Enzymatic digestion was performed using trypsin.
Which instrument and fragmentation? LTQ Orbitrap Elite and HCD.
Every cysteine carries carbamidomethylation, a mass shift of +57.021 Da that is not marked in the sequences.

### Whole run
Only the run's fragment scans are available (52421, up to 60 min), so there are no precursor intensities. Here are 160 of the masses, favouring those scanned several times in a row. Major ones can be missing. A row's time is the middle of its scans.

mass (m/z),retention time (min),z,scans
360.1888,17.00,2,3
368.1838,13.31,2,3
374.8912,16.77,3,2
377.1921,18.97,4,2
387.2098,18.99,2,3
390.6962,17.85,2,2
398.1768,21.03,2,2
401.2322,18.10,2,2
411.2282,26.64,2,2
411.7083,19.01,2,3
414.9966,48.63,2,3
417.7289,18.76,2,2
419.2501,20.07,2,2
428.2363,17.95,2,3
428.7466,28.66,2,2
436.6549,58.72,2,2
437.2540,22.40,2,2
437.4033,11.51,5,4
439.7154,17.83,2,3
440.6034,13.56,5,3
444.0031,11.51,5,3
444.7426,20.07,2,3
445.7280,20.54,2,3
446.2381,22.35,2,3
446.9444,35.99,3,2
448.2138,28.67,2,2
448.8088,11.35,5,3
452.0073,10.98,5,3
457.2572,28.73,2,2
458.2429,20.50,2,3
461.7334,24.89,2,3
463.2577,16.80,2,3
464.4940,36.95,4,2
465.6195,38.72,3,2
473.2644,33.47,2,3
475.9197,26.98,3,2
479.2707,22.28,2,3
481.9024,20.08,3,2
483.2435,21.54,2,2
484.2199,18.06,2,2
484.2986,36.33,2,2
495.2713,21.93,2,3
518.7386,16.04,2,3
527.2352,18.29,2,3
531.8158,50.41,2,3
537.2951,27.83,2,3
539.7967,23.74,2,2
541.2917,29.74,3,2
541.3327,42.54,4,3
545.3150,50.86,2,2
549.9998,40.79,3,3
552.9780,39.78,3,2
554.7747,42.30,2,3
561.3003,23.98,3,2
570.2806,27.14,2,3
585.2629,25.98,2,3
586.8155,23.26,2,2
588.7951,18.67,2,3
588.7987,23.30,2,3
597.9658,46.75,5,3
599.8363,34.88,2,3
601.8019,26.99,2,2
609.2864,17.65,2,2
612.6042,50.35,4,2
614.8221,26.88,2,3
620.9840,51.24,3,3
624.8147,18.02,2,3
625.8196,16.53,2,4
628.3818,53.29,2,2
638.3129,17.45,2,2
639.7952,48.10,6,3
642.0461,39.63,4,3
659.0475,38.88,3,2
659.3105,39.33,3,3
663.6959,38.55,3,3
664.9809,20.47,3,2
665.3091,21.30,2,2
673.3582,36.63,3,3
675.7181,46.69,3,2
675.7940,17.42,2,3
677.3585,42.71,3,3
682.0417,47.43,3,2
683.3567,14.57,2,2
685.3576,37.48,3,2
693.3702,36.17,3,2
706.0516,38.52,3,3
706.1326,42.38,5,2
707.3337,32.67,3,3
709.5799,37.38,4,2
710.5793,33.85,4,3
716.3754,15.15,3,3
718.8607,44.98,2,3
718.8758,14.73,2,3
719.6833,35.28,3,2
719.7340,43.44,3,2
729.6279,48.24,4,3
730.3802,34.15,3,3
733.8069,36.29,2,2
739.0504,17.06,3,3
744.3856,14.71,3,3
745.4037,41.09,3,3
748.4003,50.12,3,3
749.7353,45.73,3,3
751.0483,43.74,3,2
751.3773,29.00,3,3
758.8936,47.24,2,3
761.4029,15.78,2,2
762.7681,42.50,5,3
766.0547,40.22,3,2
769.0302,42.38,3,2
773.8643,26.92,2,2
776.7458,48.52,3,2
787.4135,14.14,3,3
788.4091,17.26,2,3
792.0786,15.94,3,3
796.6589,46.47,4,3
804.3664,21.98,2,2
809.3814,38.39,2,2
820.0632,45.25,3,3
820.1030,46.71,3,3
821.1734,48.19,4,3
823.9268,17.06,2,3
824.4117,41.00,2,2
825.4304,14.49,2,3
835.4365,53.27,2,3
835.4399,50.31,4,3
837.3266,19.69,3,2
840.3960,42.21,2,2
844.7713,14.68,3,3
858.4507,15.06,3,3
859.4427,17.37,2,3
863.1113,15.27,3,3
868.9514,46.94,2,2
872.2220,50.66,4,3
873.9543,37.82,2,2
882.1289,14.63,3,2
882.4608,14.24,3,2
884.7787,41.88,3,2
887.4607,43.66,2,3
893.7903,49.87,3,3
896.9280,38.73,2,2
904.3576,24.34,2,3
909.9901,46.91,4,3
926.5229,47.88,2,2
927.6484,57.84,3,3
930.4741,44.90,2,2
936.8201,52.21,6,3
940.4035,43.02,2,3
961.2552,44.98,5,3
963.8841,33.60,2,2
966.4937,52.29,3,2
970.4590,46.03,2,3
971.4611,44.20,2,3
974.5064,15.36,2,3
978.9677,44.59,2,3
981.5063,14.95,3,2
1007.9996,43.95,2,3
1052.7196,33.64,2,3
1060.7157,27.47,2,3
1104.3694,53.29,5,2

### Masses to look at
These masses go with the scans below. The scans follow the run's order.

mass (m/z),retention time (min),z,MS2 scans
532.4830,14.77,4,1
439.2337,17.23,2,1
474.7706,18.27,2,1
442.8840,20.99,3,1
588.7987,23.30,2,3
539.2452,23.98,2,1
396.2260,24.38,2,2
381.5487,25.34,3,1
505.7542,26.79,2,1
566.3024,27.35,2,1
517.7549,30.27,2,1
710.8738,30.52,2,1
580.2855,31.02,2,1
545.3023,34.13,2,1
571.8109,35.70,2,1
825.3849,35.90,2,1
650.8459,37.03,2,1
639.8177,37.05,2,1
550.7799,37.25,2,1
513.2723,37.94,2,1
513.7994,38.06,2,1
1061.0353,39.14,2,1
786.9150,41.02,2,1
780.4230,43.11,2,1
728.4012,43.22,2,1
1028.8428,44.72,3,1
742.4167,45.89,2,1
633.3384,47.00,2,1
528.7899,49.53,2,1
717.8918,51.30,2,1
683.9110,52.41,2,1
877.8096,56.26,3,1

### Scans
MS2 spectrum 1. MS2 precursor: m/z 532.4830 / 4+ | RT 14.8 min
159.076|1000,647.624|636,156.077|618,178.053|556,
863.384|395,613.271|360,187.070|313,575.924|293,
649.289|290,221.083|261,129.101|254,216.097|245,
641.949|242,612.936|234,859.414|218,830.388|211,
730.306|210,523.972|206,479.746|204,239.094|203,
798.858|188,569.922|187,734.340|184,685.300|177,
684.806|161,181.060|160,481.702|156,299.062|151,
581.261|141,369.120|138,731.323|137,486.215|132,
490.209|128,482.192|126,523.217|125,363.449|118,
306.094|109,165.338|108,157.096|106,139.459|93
Peak annotations: y_1 = 156.077, a_2 = 159.076, b_2 = 187.070, int SQ = 216.097, y_16(3+) = 575.924, y_18(3+) = 647.624, y_12(2+) = 649.289, y_13(2+) = 684.806, y_7 = 730.306, y_14(2+) = 734.340, y_15(2+) = 798.858, y_16(2+) = 863.384
Sequence: DASQEEVAHGHVHGEGGHHH
Chance of being right: 90%

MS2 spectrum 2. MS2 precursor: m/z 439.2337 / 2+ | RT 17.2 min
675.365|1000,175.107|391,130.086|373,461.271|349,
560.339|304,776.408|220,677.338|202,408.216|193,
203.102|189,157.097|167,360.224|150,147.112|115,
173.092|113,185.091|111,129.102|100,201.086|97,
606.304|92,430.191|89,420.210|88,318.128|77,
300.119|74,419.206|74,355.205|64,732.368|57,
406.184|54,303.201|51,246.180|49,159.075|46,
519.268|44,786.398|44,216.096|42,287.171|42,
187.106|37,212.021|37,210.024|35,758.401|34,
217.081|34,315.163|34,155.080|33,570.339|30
Peak annotations: y_1-H2O = 129.102, y_1-NH3 = 130.086, y_1 = 147.112, int GV = 157.097, int TG = 159.075, a_2 = 175.107, b_2-H2O = 185.091, b_2 = 203.102, int TGG = 216.096, int TD = 217.081, y_2 = 246.180, b_3-H2O = 300.119, y_3 = 303.201, int VTGG = 315.163, b_3 = 318.128, y_4 = 360.224, y_5 = 461.271, y_6 = 560.339, y_7 = 675.365, y_8-H2O = 758.401, y_8 = 776.408
Sequence: TTDVTGGVK
Chance of being right: 99%

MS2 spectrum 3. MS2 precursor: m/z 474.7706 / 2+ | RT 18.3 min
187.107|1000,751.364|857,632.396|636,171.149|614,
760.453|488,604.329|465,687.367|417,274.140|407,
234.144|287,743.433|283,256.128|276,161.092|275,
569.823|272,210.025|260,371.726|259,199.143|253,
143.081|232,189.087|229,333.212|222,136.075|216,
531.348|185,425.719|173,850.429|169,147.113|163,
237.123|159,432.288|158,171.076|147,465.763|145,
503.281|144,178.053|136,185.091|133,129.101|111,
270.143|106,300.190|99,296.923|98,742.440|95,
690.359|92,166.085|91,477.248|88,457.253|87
Peak annotations: y_1-H2O = 129.101, y_1 = 147.113, a_2 = 161.092, b_2-H2O = 171.076, b_2 = 189.087, y_2 = 234.144, int TVV = 300.190, y_3 = 333.212, y_7-H2O(2+) = 371.726, p-H2O(2+) = 465.763, y_5 = 531.348, y_6 = 632.396, y_7-H2O = 742.440, y_7-NH3 = 743.433, y_7 = 760.453
Sequence: STQTVVVSK
Chance of being right: 99%

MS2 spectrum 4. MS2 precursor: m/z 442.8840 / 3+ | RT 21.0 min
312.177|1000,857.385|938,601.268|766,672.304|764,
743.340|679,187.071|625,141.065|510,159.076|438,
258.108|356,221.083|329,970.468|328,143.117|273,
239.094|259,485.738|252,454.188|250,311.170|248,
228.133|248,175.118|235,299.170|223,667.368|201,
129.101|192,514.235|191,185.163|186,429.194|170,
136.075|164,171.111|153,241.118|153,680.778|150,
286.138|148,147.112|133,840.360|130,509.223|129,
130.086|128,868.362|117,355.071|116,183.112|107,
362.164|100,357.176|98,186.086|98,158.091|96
Peak annotations: int AV-CO = 143.117, y_1-NH3 = 158.091, a_2 = 159.076, int AV = 171.111, y_1 = 175.118, int NA = 186.086, b_2 = 187.071, int IN = 228.133, b_3 = 258.108, int DAV = 286.138, int INA = 299.170, y_2 = 312.177, b_4 = 357.176, y_8(2+) = 429.194, y_9(2+) = 485.738, y_4 = 514.235, y_5 = 601.268, y_6 = 672.304, y_7 = 743.340, y_8-NH3 = 840.360, y_8 = 857.385, y_9 = 970.468
Sequence: ADAVINAASSDHR
Chance of being right: 99%

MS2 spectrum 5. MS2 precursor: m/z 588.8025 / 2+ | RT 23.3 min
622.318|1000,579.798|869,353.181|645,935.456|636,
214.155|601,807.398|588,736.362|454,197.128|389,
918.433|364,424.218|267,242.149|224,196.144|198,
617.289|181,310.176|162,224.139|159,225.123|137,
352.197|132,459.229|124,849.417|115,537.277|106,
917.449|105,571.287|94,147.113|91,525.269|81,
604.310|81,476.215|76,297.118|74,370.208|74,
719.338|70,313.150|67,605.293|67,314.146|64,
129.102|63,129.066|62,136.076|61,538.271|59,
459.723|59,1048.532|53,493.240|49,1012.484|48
Peak annotations: y_1-H2O = 129.102, Y immonium = 136.076, y_1 = 147.113, a_2 = 214.155, b_2-H2O = 224.139, b_2-NH3 = 225.123, b_2 = 242.149, y_2 = 310.176, int NPT = 313.150, int QAN = 314.146, b_3-H2O = 352.197, b_3-NH3 = 353.181, b_3 = 370.208, y_3 = 424.218, y_8-H2O(2+) = 459.229, y_8-NH3(2+) = 459.723, int PTNY = 476.215, y_4 = 525.269, b_5-H2O = 537.277, p-H2O(2+) = 579.798, y_5-H2O = 604.310, y_5-NH3 = 605.293, y_5 = 622.318, y_6-NH3 = 719.338, y_6 = 736.362, y_7 = 807.398, b_8-H2O = 849.417, y_8-H2O = 917.449, y_8-NH3 = 918.433, y_8 = 935.456, b_9-H2O = 1012.484, y_9 = 1048.532
Sequence: QIQANPTNYK
Chance of being right: 99%

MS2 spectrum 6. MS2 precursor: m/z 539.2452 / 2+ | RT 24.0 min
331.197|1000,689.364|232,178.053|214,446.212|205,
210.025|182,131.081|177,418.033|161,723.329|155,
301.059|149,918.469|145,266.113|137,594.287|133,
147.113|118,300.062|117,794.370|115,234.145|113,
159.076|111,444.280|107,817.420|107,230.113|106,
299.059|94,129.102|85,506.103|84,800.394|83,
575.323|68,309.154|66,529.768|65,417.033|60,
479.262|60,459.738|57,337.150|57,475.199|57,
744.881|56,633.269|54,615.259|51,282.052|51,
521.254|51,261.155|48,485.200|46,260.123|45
Peak annotations: y_1-H2O = 129.102, y_1 = 147.113, a_2 = 159.076, y_2 = 261.155, b_3-H2O = 266.113, b_4-H2O = 337.150, y_8(2+) = 446.212, y_4 = 479.262, y_5 = 594.287, y_6 = 723.329, y_7 = 794.370
Sequence: EGPAEDFANK
Chance of being right: 99%
Apparently also in the isolation window: SATQNMIPSK (2+, m/z 538.77): y_2 = 234.145, b_3 = 260.123, y_3 = 331.197, y_4 = 444.280, y_5 = 575.323, b_6 = 633.269, y_6 = 689.364, y_7 = 817.420, y_8 = 918.469

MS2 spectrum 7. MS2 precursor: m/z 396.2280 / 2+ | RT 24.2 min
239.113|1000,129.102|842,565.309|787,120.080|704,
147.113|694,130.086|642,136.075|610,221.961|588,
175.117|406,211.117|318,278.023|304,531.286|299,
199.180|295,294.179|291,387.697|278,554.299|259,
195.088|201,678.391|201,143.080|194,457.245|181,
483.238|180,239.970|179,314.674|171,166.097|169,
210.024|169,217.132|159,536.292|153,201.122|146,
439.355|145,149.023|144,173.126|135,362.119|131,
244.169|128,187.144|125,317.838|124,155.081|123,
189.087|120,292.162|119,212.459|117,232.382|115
Peak annotations: none
Sequence: no confident match

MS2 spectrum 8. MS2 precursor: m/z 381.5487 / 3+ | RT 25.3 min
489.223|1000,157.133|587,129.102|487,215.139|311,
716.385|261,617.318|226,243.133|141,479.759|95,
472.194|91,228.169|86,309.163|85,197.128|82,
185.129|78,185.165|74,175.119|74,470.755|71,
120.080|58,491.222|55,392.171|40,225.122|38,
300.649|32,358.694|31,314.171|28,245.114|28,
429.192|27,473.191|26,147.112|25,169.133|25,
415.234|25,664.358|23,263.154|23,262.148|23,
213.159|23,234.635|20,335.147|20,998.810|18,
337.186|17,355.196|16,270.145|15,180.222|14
Peak annotations: a_2 = 157.133, y_1 = 175.119, b_2 = 185.129, int IV-CO = 185.165, int IV = 213.159, int IE-CO = 215.139, int IE-H2O = 225.122, int VK = 228.169, int IE = 243.133, y_4(2+) = 245.114, y_5-NH3(2+) = 300.649, y_5(2+) = 309.163, b_3 = 314.171, y_2 = 335.147, y_6(2+) = 358.694, y_3 = 392.171, y_7(2+) = 415.234, y_8-H2O(2+) = 470.755, y_4-NH3 = 472.194, y_8(2+) = 479.759, y_4 = 489.223, y_5 = 617.318, y_6 = 716.385
Sequence: AIEIVKPGCR
Chance of being right: 99%

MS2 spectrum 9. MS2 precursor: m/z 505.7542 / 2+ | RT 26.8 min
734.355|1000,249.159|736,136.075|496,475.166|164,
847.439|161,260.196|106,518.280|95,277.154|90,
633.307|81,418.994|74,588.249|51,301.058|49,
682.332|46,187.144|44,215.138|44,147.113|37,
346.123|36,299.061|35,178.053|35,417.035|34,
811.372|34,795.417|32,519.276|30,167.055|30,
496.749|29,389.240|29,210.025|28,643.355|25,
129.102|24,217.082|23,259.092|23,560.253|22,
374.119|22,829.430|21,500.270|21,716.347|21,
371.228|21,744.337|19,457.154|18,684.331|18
Peak annotations: y_1-H2O = 129.102, Y immonium = 136.075, y_1 = 147.113, int IT-CO = 187.144, int IT = 215.138, int TD = 217.082, a_2 = 249.159, int EE = 259.092, y_2 = 260.196, b_2 = 277.154, int TDE = 346.123, y_3-H2O = 371.228, int DEE = 374.119, y_3 = 389.240, int TDEE = 475.166, p-H2O(2+) = 496.749, y_4-H2O = 500.270, y_4 = 518.280, y_5 = 633.307, y_6-H2O = 716.347, y_6 = 734.355, y_7-H2O = 829.430, y_7 = 847.439
Sequence: YITDEEIK
Chance of being right: 99%

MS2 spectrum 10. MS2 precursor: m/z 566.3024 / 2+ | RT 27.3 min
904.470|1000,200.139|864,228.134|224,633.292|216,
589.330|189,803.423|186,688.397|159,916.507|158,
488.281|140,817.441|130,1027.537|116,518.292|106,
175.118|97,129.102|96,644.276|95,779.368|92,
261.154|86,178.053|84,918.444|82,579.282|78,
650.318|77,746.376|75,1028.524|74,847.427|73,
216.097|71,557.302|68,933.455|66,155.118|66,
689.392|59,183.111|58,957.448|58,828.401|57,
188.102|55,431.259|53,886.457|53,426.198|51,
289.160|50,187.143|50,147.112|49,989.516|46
Peak annotations: y_1-H2O = 129.102, y_1 = 147.112, a_2 = 200.139, int ASG = 216.097, b_2 = 228.134, y_2 = 261.154, b_4-H2O = 426.198, y_4 = 431.259, y_5 = 518.292, p-H2O(2+) = 557.302, y_6 = 589.330, y_7 = 688.397, y_8 = 817.441, y_9-H2O = 886.457, y_9 = 904.470
Sequence: NISEVASGINK
Chance of being right: 99%

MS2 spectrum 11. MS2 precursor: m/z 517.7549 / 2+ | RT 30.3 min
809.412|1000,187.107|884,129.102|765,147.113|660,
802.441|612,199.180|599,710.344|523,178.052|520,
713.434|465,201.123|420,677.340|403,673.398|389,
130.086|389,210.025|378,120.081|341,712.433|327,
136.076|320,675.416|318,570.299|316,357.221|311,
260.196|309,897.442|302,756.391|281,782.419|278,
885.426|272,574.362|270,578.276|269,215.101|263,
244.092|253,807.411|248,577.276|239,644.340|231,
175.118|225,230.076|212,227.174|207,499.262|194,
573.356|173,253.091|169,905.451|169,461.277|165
Peak annotations: F immonium = 120.081, y_1-H2O = 129.102, y_1-NH3 = 130.086, y_1 = 147.113, b_2 = 253.091, y_7 = 782.419, y_8 = 897.442
Sequence: HDFNVAGFK
Chance of being right: 90%

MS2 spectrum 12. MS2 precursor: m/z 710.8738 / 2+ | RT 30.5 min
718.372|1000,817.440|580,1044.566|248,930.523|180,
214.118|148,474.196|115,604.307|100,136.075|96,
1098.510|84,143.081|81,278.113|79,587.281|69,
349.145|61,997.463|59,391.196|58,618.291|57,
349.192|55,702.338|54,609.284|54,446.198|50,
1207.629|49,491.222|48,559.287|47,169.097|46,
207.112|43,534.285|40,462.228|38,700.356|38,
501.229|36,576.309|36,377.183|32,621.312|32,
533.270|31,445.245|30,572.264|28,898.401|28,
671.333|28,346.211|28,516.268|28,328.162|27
Peak annotations: Y immonium = 136.075, b_2 = 143.081, b_3 = 214.118, int YN = 278.113, y_4 = 346.211, b_4 = 377.183, int YNI = 391.196, b_5-NH3 = 474.196, b_5 = 491.222, int PSSTGA = 501.229, y_6 = 534.285, a_6 = 576.309, b_6-NH3 = 587.281, b_6 = 604.307, y_8-H2O = 700.356, y_8 = 718.372, y_9 = 817.440, y_10 = 930.523, y_11 = 1044.566, y_12 = 1207.629
Sequence: AAAYNIVPSSTGAAK
Chance of being right: 99%

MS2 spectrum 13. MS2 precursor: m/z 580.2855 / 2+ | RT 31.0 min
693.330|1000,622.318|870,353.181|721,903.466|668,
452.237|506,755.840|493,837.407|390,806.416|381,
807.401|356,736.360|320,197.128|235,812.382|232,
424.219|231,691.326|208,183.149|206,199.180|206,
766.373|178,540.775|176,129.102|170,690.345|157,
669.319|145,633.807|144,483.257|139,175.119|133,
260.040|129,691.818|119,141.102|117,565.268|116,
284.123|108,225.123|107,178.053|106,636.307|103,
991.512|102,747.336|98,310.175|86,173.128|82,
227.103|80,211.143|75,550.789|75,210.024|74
Compared with scan 5, this peptide measures about 17.03 Da lighter. The peaks in common include that scan's y_2, y_5 and y_7. Moved by the same mass: scan 5's b_2 to 225.123, b_3 to 353.181.
Peak annotations: y_1-H2O = 129.102, a_2 = 197.128, b_2 = 225.123, y_2 = 310.175, b_3 = 353.181, b_4 = 424.219, y_5 = 622.318, b_7 = 736.360, y_7 = 807.401
Sequence: [Gln->pyro-Glu]-QIQANPTNYK
Chance of being right: 90%

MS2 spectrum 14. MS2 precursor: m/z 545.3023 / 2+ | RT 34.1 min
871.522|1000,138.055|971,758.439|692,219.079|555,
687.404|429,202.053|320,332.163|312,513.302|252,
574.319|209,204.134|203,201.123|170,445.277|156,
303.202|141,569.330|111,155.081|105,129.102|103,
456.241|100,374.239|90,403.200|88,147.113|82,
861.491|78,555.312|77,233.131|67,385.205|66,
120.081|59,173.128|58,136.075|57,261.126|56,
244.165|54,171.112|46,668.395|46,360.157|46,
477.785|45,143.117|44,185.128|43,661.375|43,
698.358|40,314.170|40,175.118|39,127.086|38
Peak annotations: y_1-H2O = 129.102, int AV-CO = 143.117, y_1 = 147.113, b_2-CH4SO = 155.081, int AV = 171.112, int LA = 185.128, y_2 = 204.134, b_2 = 219.079, int M[Oxidation]L-CO = 233.131, int M[Oxidation]L = 261.126, y_3 = 303.202, int ALE = 314.170, b_3 = 332.163, y_4 = 374.239, int ALEA = 385.205, b_4 = 403.200, y_5 = 445.277, p-CH4SO(2+) = 513.302, y_6 = 574.319, y_7 = 687.404, b_7-H2O = 698.358, y_8 = 758.439, y_9 = 871.522
Sequence: AM[Oxidation]LALEAAVGK
Chance of being right: 99%

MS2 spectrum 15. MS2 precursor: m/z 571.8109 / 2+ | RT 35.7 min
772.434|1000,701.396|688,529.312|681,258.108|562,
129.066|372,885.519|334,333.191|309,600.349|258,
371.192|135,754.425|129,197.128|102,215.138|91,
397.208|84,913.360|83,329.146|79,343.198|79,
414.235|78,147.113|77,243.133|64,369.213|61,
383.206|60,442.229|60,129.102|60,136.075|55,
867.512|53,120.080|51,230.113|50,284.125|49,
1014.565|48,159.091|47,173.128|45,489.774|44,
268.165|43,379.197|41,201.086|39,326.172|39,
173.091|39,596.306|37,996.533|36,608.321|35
Peak annotations: b_2 = 129.066, y_1-H2O = 129.102, y_1 = 147.113, W immonium = 159.091, int AT = 173.091, int PV = 197.128, int AE = 201.086, int EL-CO = 215.138, a_3 = 230.113, int EL = 243.133, b_3 = 258.108, int APV = 268.165, y_2 = 333.191, a_4 = 343.198, int TAPV = 369.213, b_4 = 371.192, int PVW = 383.206, a_5 = 414.235, b_5 = 442.229, y_4 = 529.312, b_7-H2O = 596.306, y_5 = 600.349, y_6 = 701.396, y_7-H2O = 754.425, y_7 = 772.434, y_8-H2O = 867.512, y_8 = 885.519, y_9 = 1014.565
Sequence: GAELATAPVWK
Chance of being right: 99%

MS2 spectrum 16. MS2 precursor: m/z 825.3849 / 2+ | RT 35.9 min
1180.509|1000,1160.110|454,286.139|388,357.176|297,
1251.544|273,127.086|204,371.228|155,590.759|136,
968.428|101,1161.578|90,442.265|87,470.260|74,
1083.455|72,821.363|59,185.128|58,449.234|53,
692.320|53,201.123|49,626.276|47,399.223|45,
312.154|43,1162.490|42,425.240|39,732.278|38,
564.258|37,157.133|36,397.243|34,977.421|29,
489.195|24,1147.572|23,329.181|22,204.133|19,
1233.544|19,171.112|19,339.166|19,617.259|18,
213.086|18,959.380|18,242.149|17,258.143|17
Peak annotations: int IA-CO = 157.133, b_2 = 171.112, int IA = 185.128, y_2 = 204.133, int PD = 213.086, a_3 = 258.143, b_3 = 286.139, int GDIA = 357.176, a_4 = 371.228, b_4 = 399.223, a_5 = 442.265, y_5 = 449.234, b_5 = 470.260, int PDFE = 489.195, y_6 = 564.258, y_11(2+) = 590.759, int PDFEQ = 617.259, y_12(2+) = 626.276, y_7 = 692.320, int PDFEQD = 732.278, y_8 = 821.363, y_9 = 968.428, y_10 = 1083.455, y_11-H2O = 1162.490, y_11 = 1180.509, y_12-H2O = 1233.544, y_12 = 1251.544
Sequence: LGDIAPDFEQDSSAGK
Chance of being right: 99%

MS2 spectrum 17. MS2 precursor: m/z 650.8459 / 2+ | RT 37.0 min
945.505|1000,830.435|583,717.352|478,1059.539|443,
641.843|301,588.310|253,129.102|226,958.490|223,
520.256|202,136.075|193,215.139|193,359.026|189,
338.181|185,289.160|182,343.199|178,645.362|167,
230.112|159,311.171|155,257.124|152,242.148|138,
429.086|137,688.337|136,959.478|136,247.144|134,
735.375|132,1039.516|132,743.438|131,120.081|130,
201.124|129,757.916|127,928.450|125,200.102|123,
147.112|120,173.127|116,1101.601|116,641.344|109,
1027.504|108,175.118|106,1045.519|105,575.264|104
Peak annotations: y_1-H2O = 129.102, y_1 = 147.112, b_2 = 200.102, b_3 = 257.124, b_4-H2O = 338.181, p-H2O(2+) = 641.843, y_6-H2O = 717.352, y_6 = 735.375, y_7-H2O = 830.435, y_8 = 945.505, y_10 = 1101.601
Sequence: QAGVPLTVCIDK
Chance of being right: 90%

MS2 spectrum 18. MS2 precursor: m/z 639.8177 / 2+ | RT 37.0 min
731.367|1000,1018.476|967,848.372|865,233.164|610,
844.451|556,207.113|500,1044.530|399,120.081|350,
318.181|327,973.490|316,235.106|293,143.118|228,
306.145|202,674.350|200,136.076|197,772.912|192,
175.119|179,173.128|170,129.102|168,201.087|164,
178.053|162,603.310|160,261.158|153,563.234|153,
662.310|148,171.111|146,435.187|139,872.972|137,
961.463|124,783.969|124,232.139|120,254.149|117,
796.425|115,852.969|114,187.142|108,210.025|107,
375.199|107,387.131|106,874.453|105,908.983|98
Peak annotations: F immonium = 120.081, int LG-CO = 143.118, int LG = 171.111, y_1 = 175.119, int AE = 201.087, a_2 = 207.113, b_2 = 235.106, b_3 = 306.145, y_3 = 375.199, b_4 = 435.187, y_5 = 603.310, y_6 = 674.350, y_7 = 731.367, y_8 = 844.451, y_9 = 973.490, y_10 = 1044.530
Sequence: SFAELGAEVAER
Chance of being right: 99%

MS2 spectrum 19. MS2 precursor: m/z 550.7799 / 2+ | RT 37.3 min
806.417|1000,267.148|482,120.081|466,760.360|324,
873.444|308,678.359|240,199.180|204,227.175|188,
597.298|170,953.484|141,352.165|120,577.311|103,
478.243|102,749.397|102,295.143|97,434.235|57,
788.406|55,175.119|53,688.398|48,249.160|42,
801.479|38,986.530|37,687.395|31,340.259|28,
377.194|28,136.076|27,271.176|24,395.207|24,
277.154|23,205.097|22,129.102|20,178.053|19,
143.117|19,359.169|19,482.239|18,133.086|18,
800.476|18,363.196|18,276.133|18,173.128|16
Peak annotations: F immonium = 120.081, y_1 = 175.119, int FG = 205.097, a_2 = 267.148, int FGA = 276.133, b_2 = 295.143, b_3 = 352.165, y_3 = 377.194, y_4 = 478.243, y_5 = 577.311, y_6 = 678.359, y_7 = 749.397, y_8-H2O = 788.406, y_8 = 806.417, y_9 = 953.484
Sequence: FFGATVTAMR
Chance of being right: 99%

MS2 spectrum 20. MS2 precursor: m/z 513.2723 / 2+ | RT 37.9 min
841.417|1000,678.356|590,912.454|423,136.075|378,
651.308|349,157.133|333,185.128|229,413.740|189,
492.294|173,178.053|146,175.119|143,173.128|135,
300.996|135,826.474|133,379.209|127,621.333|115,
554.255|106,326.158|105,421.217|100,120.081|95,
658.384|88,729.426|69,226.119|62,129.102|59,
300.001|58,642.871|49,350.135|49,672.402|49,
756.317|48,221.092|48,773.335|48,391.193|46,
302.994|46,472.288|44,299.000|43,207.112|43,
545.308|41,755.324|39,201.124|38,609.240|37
Peak annotations: F immonium = 120.081, Y immonium = 136.075, a_2 = 157.133, y_1 = 175.119, b_2 = 185.128, int YG = 221.092, int YGE = 350.135, y_3 = 379.209, y_7(2+) = 421.217, y_4 = 492.294, y_5 = 621.333, y_6 = 678.356, y_7 = 841.417, y_8 = 912.454
Sequence: LAYGELGFR
Chance of being right: 99%

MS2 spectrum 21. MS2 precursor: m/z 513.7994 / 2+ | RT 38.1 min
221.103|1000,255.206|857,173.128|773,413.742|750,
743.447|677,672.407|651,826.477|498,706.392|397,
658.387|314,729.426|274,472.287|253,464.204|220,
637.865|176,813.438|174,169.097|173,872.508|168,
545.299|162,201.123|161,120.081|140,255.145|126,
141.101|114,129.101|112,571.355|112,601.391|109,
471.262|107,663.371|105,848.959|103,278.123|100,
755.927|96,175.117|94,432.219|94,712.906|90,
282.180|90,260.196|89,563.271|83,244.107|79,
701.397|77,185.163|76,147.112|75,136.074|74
Peak annotations: a_2 = 173.128, y_1 = 175.117, b_2 = 201.123, int LPA = 282.180, y_7(2+) = 413.742, y_3 = 432.219, y_4 = 545.299, y_5 = 658.387, y_6 = 729.426, y_7 = 826.477
Sequence: SLPALLEQR
Chance of being right: 99%

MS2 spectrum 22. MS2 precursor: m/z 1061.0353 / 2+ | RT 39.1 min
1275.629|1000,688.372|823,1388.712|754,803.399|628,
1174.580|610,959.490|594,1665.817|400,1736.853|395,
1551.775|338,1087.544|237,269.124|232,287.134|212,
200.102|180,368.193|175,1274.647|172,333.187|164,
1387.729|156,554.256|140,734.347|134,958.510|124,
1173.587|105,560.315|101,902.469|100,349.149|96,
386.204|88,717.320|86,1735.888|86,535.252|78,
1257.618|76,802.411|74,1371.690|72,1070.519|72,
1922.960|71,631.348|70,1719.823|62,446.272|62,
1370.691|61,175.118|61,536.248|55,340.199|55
Peak annotations: y_1 = 175.118, b_2 = 200.102, b_3-H2O = 269.124, b_3 = 287.134, y_3 = 333.187, int ANY = 349.149, b_4-H2O = 368.193, b_4 = 386.204, y_4 = 446.272, b_6-NH3 = 554.256, y_5 = 560.315, y_6 = 631.348, y_7 = 688.372, b_7-NH3 = 717.320, b_7 = 734.347, y_8 = 802.411, y_10 = 958.510, y_12 = 1173.587, y_13-NH3 = 1257.618, y_13 = 1274.647, y_14-NH3 = 1370.691, y_14-NH3+i = 1371.690, y_14 = 1387.729, y_17 = 1735.888
Sequence: AQSVANYLTSQGVNGANLSAR
Chance of being right: 99%

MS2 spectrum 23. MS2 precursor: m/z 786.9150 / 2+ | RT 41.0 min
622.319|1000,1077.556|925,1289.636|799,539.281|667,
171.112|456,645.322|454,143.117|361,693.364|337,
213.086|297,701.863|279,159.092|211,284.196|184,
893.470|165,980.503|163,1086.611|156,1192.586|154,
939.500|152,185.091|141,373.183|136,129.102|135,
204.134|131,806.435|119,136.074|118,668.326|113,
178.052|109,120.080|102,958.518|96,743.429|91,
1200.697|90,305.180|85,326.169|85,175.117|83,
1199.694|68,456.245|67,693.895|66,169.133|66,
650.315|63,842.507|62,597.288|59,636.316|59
Peak annotations: y_1-H2O = 129.102, Y immonium = 136.074, a_2 = 143.117, b_2 = 171.112, int PS = 185.091, y_2 = 204.134, int PD = 213.086, b_3 = 284.196, y_3 = 305.180, int LPD = 326.169, int PSSLA = 456.245, y_11(2+) = 539.281, int PDPSSL = 597.288, y_6 = 622.319, y_13-H2O(2+) = 636.316, y_13(2+) = 645.322, y_14(2+) = 701.863, y_8 = 806.435, y_9 = 893.470, y_10 = 980.503, y_11 = 1077.556, y_12 = 1192.586, y_13 = 1289.636
Sequence: AVLPDPSSLAPGYTGK
Chance of being right: 99%

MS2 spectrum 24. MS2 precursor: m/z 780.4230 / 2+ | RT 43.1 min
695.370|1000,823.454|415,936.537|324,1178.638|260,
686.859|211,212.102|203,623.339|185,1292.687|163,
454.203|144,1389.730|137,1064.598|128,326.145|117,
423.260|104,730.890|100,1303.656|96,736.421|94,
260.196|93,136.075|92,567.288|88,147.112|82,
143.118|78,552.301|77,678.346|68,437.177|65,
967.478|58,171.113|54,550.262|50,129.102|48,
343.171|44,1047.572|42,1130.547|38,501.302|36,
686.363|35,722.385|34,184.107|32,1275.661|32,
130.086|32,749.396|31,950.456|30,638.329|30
Peak annotations: y_1-H2O = 129.102, y_1-NH3 = 130.086, Y immonium = 136.075, a_2 = 143.118, y_1 = 147.112, b_2 = 171.113, int PN-CO = 184.107, int PN = 212.102, y_2 = 260.196, int PNN = 326.145, y_3 = 423.260, int PNNQ = 454.203, y_4 = 552.301, int PNNQL = 567.288, y_5 = 623.339, y_11-NH3(2+) = 638.329, y_12-H2O(2+) = 686.363, y_12-NH3(2+) = 686.859, y_12(2+) = 695.370, y_13(2+) = 730.890, y_6 = 736.421, y_7 = 823.454, y_8 = 936.537, y_9-NH3 = 1047.572, y_9 = 1064.598, y_10 = 1178.638, y_11-NH3 = 1275.661, y_11 = 1292.687, y_12 = 1389.730
Sequence: VAPNNQLSIAEYLK
Chance of being right: 99%

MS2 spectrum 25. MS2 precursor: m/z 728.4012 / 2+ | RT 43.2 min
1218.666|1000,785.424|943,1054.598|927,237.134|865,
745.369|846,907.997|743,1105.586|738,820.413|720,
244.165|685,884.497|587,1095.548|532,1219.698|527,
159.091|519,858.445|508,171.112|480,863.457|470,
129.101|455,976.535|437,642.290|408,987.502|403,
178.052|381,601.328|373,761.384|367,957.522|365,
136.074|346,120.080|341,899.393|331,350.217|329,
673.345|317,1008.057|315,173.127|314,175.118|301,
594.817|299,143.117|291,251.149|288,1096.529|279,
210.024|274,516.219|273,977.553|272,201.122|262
Peak annotations: Y immonium = 136.074, y_1 = 175.118, b_2 = 237.134, b_3 = 350.217, y_5 = 601.328, y_7 = 863.457, y_8 = 976.535, y_9 = 1105.586, y_10 = 1218.666
Sequence: VHLELYVPELSR with an M+1 precursor
Chance of being right: 99%

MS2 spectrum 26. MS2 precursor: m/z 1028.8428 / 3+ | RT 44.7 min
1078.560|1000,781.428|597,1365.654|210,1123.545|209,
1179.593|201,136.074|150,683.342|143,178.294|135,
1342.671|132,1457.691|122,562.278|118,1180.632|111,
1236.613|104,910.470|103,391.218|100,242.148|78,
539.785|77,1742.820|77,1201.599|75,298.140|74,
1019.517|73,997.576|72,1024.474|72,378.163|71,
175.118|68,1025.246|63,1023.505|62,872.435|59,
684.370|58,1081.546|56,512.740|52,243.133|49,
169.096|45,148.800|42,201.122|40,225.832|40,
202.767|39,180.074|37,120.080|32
Peak annotations: F immonium = 120.080, Y immonium = 136.074, int PA = 169.096, y_1 = 175.118, b_2 = 242.148, int LE = 243.133, int PAE = 298.140, int YVD = 378.163, y_7(2+) = 391.218, b_10(2+) = 512.740, y_10(2+) = 539.785, b_11(2+) = 562.278, b_13(2+) = 683.342, y_6 = 684.370, y_7 = 781.428, y_8 = 910.470, b_10 = 1024.474, y_10 = 1078.560, b_11 = 1123.545, y_11 = 1179.593, b_12 = 1236.613, y_12 = 1342.671, b_13 = 1365.654, y_13 = 1457.691, b_16 = 1742.820
Sequence: IQFSAHGGPEVLEYVDYTPAEPGPQQVR
Chance of being right: 90%

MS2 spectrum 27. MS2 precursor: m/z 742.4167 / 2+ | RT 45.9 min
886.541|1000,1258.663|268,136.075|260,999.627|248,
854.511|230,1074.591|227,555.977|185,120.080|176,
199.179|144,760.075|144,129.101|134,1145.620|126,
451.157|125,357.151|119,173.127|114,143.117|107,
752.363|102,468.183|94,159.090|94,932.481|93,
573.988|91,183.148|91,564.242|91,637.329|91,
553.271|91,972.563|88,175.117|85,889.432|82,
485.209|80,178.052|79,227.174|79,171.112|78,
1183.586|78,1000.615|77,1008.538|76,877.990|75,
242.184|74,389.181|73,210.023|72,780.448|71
Peak annotations: y_1-H2O = 129.101, b_4 = 357.151, b_5-NH3 = 468.183, b_5 = 485.209, y_8 = 886.541, y_9 = 999.627
Sequence: GANNQIPIIMLTAK
Chance of being right: 60%

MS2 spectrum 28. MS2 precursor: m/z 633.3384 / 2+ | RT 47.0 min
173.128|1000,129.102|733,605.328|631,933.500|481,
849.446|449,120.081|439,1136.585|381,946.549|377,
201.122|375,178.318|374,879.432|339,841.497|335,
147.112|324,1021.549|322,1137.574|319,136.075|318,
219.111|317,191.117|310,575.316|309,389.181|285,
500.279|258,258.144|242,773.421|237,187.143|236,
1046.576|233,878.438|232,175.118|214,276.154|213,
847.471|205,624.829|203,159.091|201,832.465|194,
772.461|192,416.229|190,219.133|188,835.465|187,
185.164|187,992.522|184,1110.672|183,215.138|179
Peak annotations: F immonium = 120.081, y_1-H2O = 129.102, y_1 = 147.112, W immonium = 159.091, y_2-H2O = 258.144, y_2 = 276.154, y_4 = 575.316, y_6 = 835.465, y_7 = 1021.549
Sequence: KDWFIWLEK with an M+1 precursor
Chance of being right: 99%

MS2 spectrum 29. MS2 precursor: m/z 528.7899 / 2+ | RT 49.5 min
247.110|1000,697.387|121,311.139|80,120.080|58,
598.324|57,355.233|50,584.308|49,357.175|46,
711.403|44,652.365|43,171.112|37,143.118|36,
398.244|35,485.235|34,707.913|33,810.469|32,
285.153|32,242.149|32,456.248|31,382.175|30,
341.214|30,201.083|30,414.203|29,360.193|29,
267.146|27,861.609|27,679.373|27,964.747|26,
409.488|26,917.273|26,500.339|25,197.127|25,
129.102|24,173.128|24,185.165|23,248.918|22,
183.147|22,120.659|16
Peak annotations: a_2 = 143.118, b_2 = 171.112, int QL = 242.149, y_2 = 247.110, int GVQ = 285.153, int VQL = 341.214, int QLL = 355.233, b_4 = 357.175, y_3 = 360.193, b_5 = 456.248, b_6 = 584.308, b_7-H2O = 679.373, b_7 = 697.387, b_8 = 810.469
Sequence: VAEGVQLLPM
Chance of being right: 99%

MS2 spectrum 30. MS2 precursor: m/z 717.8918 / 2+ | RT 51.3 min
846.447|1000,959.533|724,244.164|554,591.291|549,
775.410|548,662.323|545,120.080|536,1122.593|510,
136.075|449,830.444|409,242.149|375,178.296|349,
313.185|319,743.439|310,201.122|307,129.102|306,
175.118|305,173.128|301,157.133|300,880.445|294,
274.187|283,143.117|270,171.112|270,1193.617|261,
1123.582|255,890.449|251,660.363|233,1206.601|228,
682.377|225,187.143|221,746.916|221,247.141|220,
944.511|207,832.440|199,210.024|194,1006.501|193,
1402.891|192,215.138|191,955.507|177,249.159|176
Peak annotations: Y immonium = 136.075, y_1 = 175.118, b_3 = 242.149, y_2 = 274.187, b_4 = 313.185, y_5 = 591.291, b_7 = 660.363, y_6 = 662.323, y_7 = 775.410, y_8 = 846.447, y_9 = 959.533, y_10 = 1122.593, y_11 = 1193.617
Sequence: GALAYLALAGEMVR
Chance of being right: 50%
Could also be: GAIAYLALAGEMVR [50%]

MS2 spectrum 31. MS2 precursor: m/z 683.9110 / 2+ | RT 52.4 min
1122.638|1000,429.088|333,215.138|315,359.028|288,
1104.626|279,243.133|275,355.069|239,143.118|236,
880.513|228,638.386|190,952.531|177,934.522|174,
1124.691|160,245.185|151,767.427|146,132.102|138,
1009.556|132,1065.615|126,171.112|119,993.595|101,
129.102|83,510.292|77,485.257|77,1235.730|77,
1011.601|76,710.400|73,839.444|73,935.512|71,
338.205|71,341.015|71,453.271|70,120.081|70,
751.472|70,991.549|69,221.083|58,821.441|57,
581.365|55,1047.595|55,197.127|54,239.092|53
Peak annotations: y_1 = 132.102, int LG-CO = 143.118, int LG = 171.112, a_2 = 215.138, b_2 = 243.133, y_2 = 245.185, b_3-H2O = 338.205, int PEIL = 453.271, b_4 = 485.257, int PEILG = 510.292, b_6 = 710.400, b_7-H2O = 821.441, b_7 = 839.444, b_8-H2O = 934.522, b_8-NH3 = 935.512, b_8 = 952.531, y_9-H2O = 993.595, y_9 = 1011.601, b_9-H2O = 1047.595, b_9 = 1065.615, b_10-H2O = 1104.626, b_10 = 1122.638, y_10 = 1124.691, b_11 = 1235.730
Sequence: ELLEKPEILGII
Chance of being right: 95%

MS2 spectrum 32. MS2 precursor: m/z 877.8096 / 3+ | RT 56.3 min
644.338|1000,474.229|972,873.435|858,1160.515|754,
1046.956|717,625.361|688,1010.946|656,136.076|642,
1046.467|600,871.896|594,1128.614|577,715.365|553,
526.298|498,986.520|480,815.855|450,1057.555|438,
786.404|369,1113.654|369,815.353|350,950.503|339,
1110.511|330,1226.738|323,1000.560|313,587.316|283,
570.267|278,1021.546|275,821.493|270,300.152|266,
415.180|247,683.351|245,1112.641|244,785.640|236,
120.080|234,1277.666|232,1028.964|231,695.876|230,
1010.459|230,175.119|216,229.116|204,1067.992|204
Peak annotations: y_1 = 175.119, y_4 = 474.229, b_6 = 526.298, int PGACAL = 570.267, y_5 = 587.316, b_7 = 625.361, y_6 = 644.338, y_7 = 715.365, y_8 = 786.404, b_9 = 821.493, y_9 = 873.435, y_10 = 986.520, y_11 = 1057.555, y_12 = 1128.614, b_14 = 1277.666
Sequence: AAGINVVPVPGACALIAALSAAGLPSDR
Chance of being right: 99%

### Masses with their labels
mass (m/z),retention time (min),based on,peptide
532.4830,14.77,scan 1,DASQEEVAHGHVHGEGGHHH
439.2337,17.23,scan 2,TTDVTGGVK
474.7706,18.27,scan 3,STQTVVVSK
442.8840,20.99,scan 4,ADAVINAASSDHR
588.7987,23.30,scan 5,QIQANPTNYK
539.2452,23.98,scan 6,EGPAEDFANK
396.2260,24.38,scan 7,unlabelled
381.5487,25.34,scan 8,AIEIVKPGCR
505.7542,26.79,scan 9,YITDEEIK
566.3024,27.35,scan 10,NISEVASGINK
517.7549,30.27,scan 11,HDFNVAGFK
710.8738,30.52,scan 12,AAAYNIVPSSTGAAK
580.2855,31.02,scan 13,[Gln->pyro-Glu]-QIQANPTNYK
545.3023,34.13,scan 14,AM[Oxidation]LALEAAVGK
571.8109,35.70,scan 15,GAELATAPVWK
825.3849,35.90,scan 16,LGDIAPDFEQDSSAGK
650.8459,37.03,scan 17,QAGVPLTVCIDK
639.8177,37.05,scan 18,SFAELGAEVAER
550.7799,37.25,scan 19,FFGATVTAMR
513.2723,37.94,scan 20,LAYGELGFR
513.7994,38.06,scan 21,SLPALLEQR
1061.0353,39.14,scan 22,AQSVANYLTSQGVNGANLSAR
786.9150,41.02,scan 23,AVLPDPSSLAPGYTGK
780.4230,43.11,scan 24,VAPNNQLSIAEYLK
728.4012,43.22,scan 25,VHLELYVPELSR with an M+1 precursor
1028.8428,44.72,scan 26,IQFSAHGGPEVLEYVDYTPAEPGPQQVR
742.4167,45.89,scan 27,GANNQIPIIMLTAK (uncertain)
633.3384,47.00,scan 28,KDWFIWLEK with an M+1 precursor
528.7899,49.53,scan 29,VAEGVQLLPM
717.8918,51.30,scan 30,GALAYLALAGEMVR (I or L uncertain)
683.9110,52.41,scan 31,ELLEKPEILGII
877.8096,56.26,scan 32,AAGINVVPVPGACALIAALSAAGLPSDR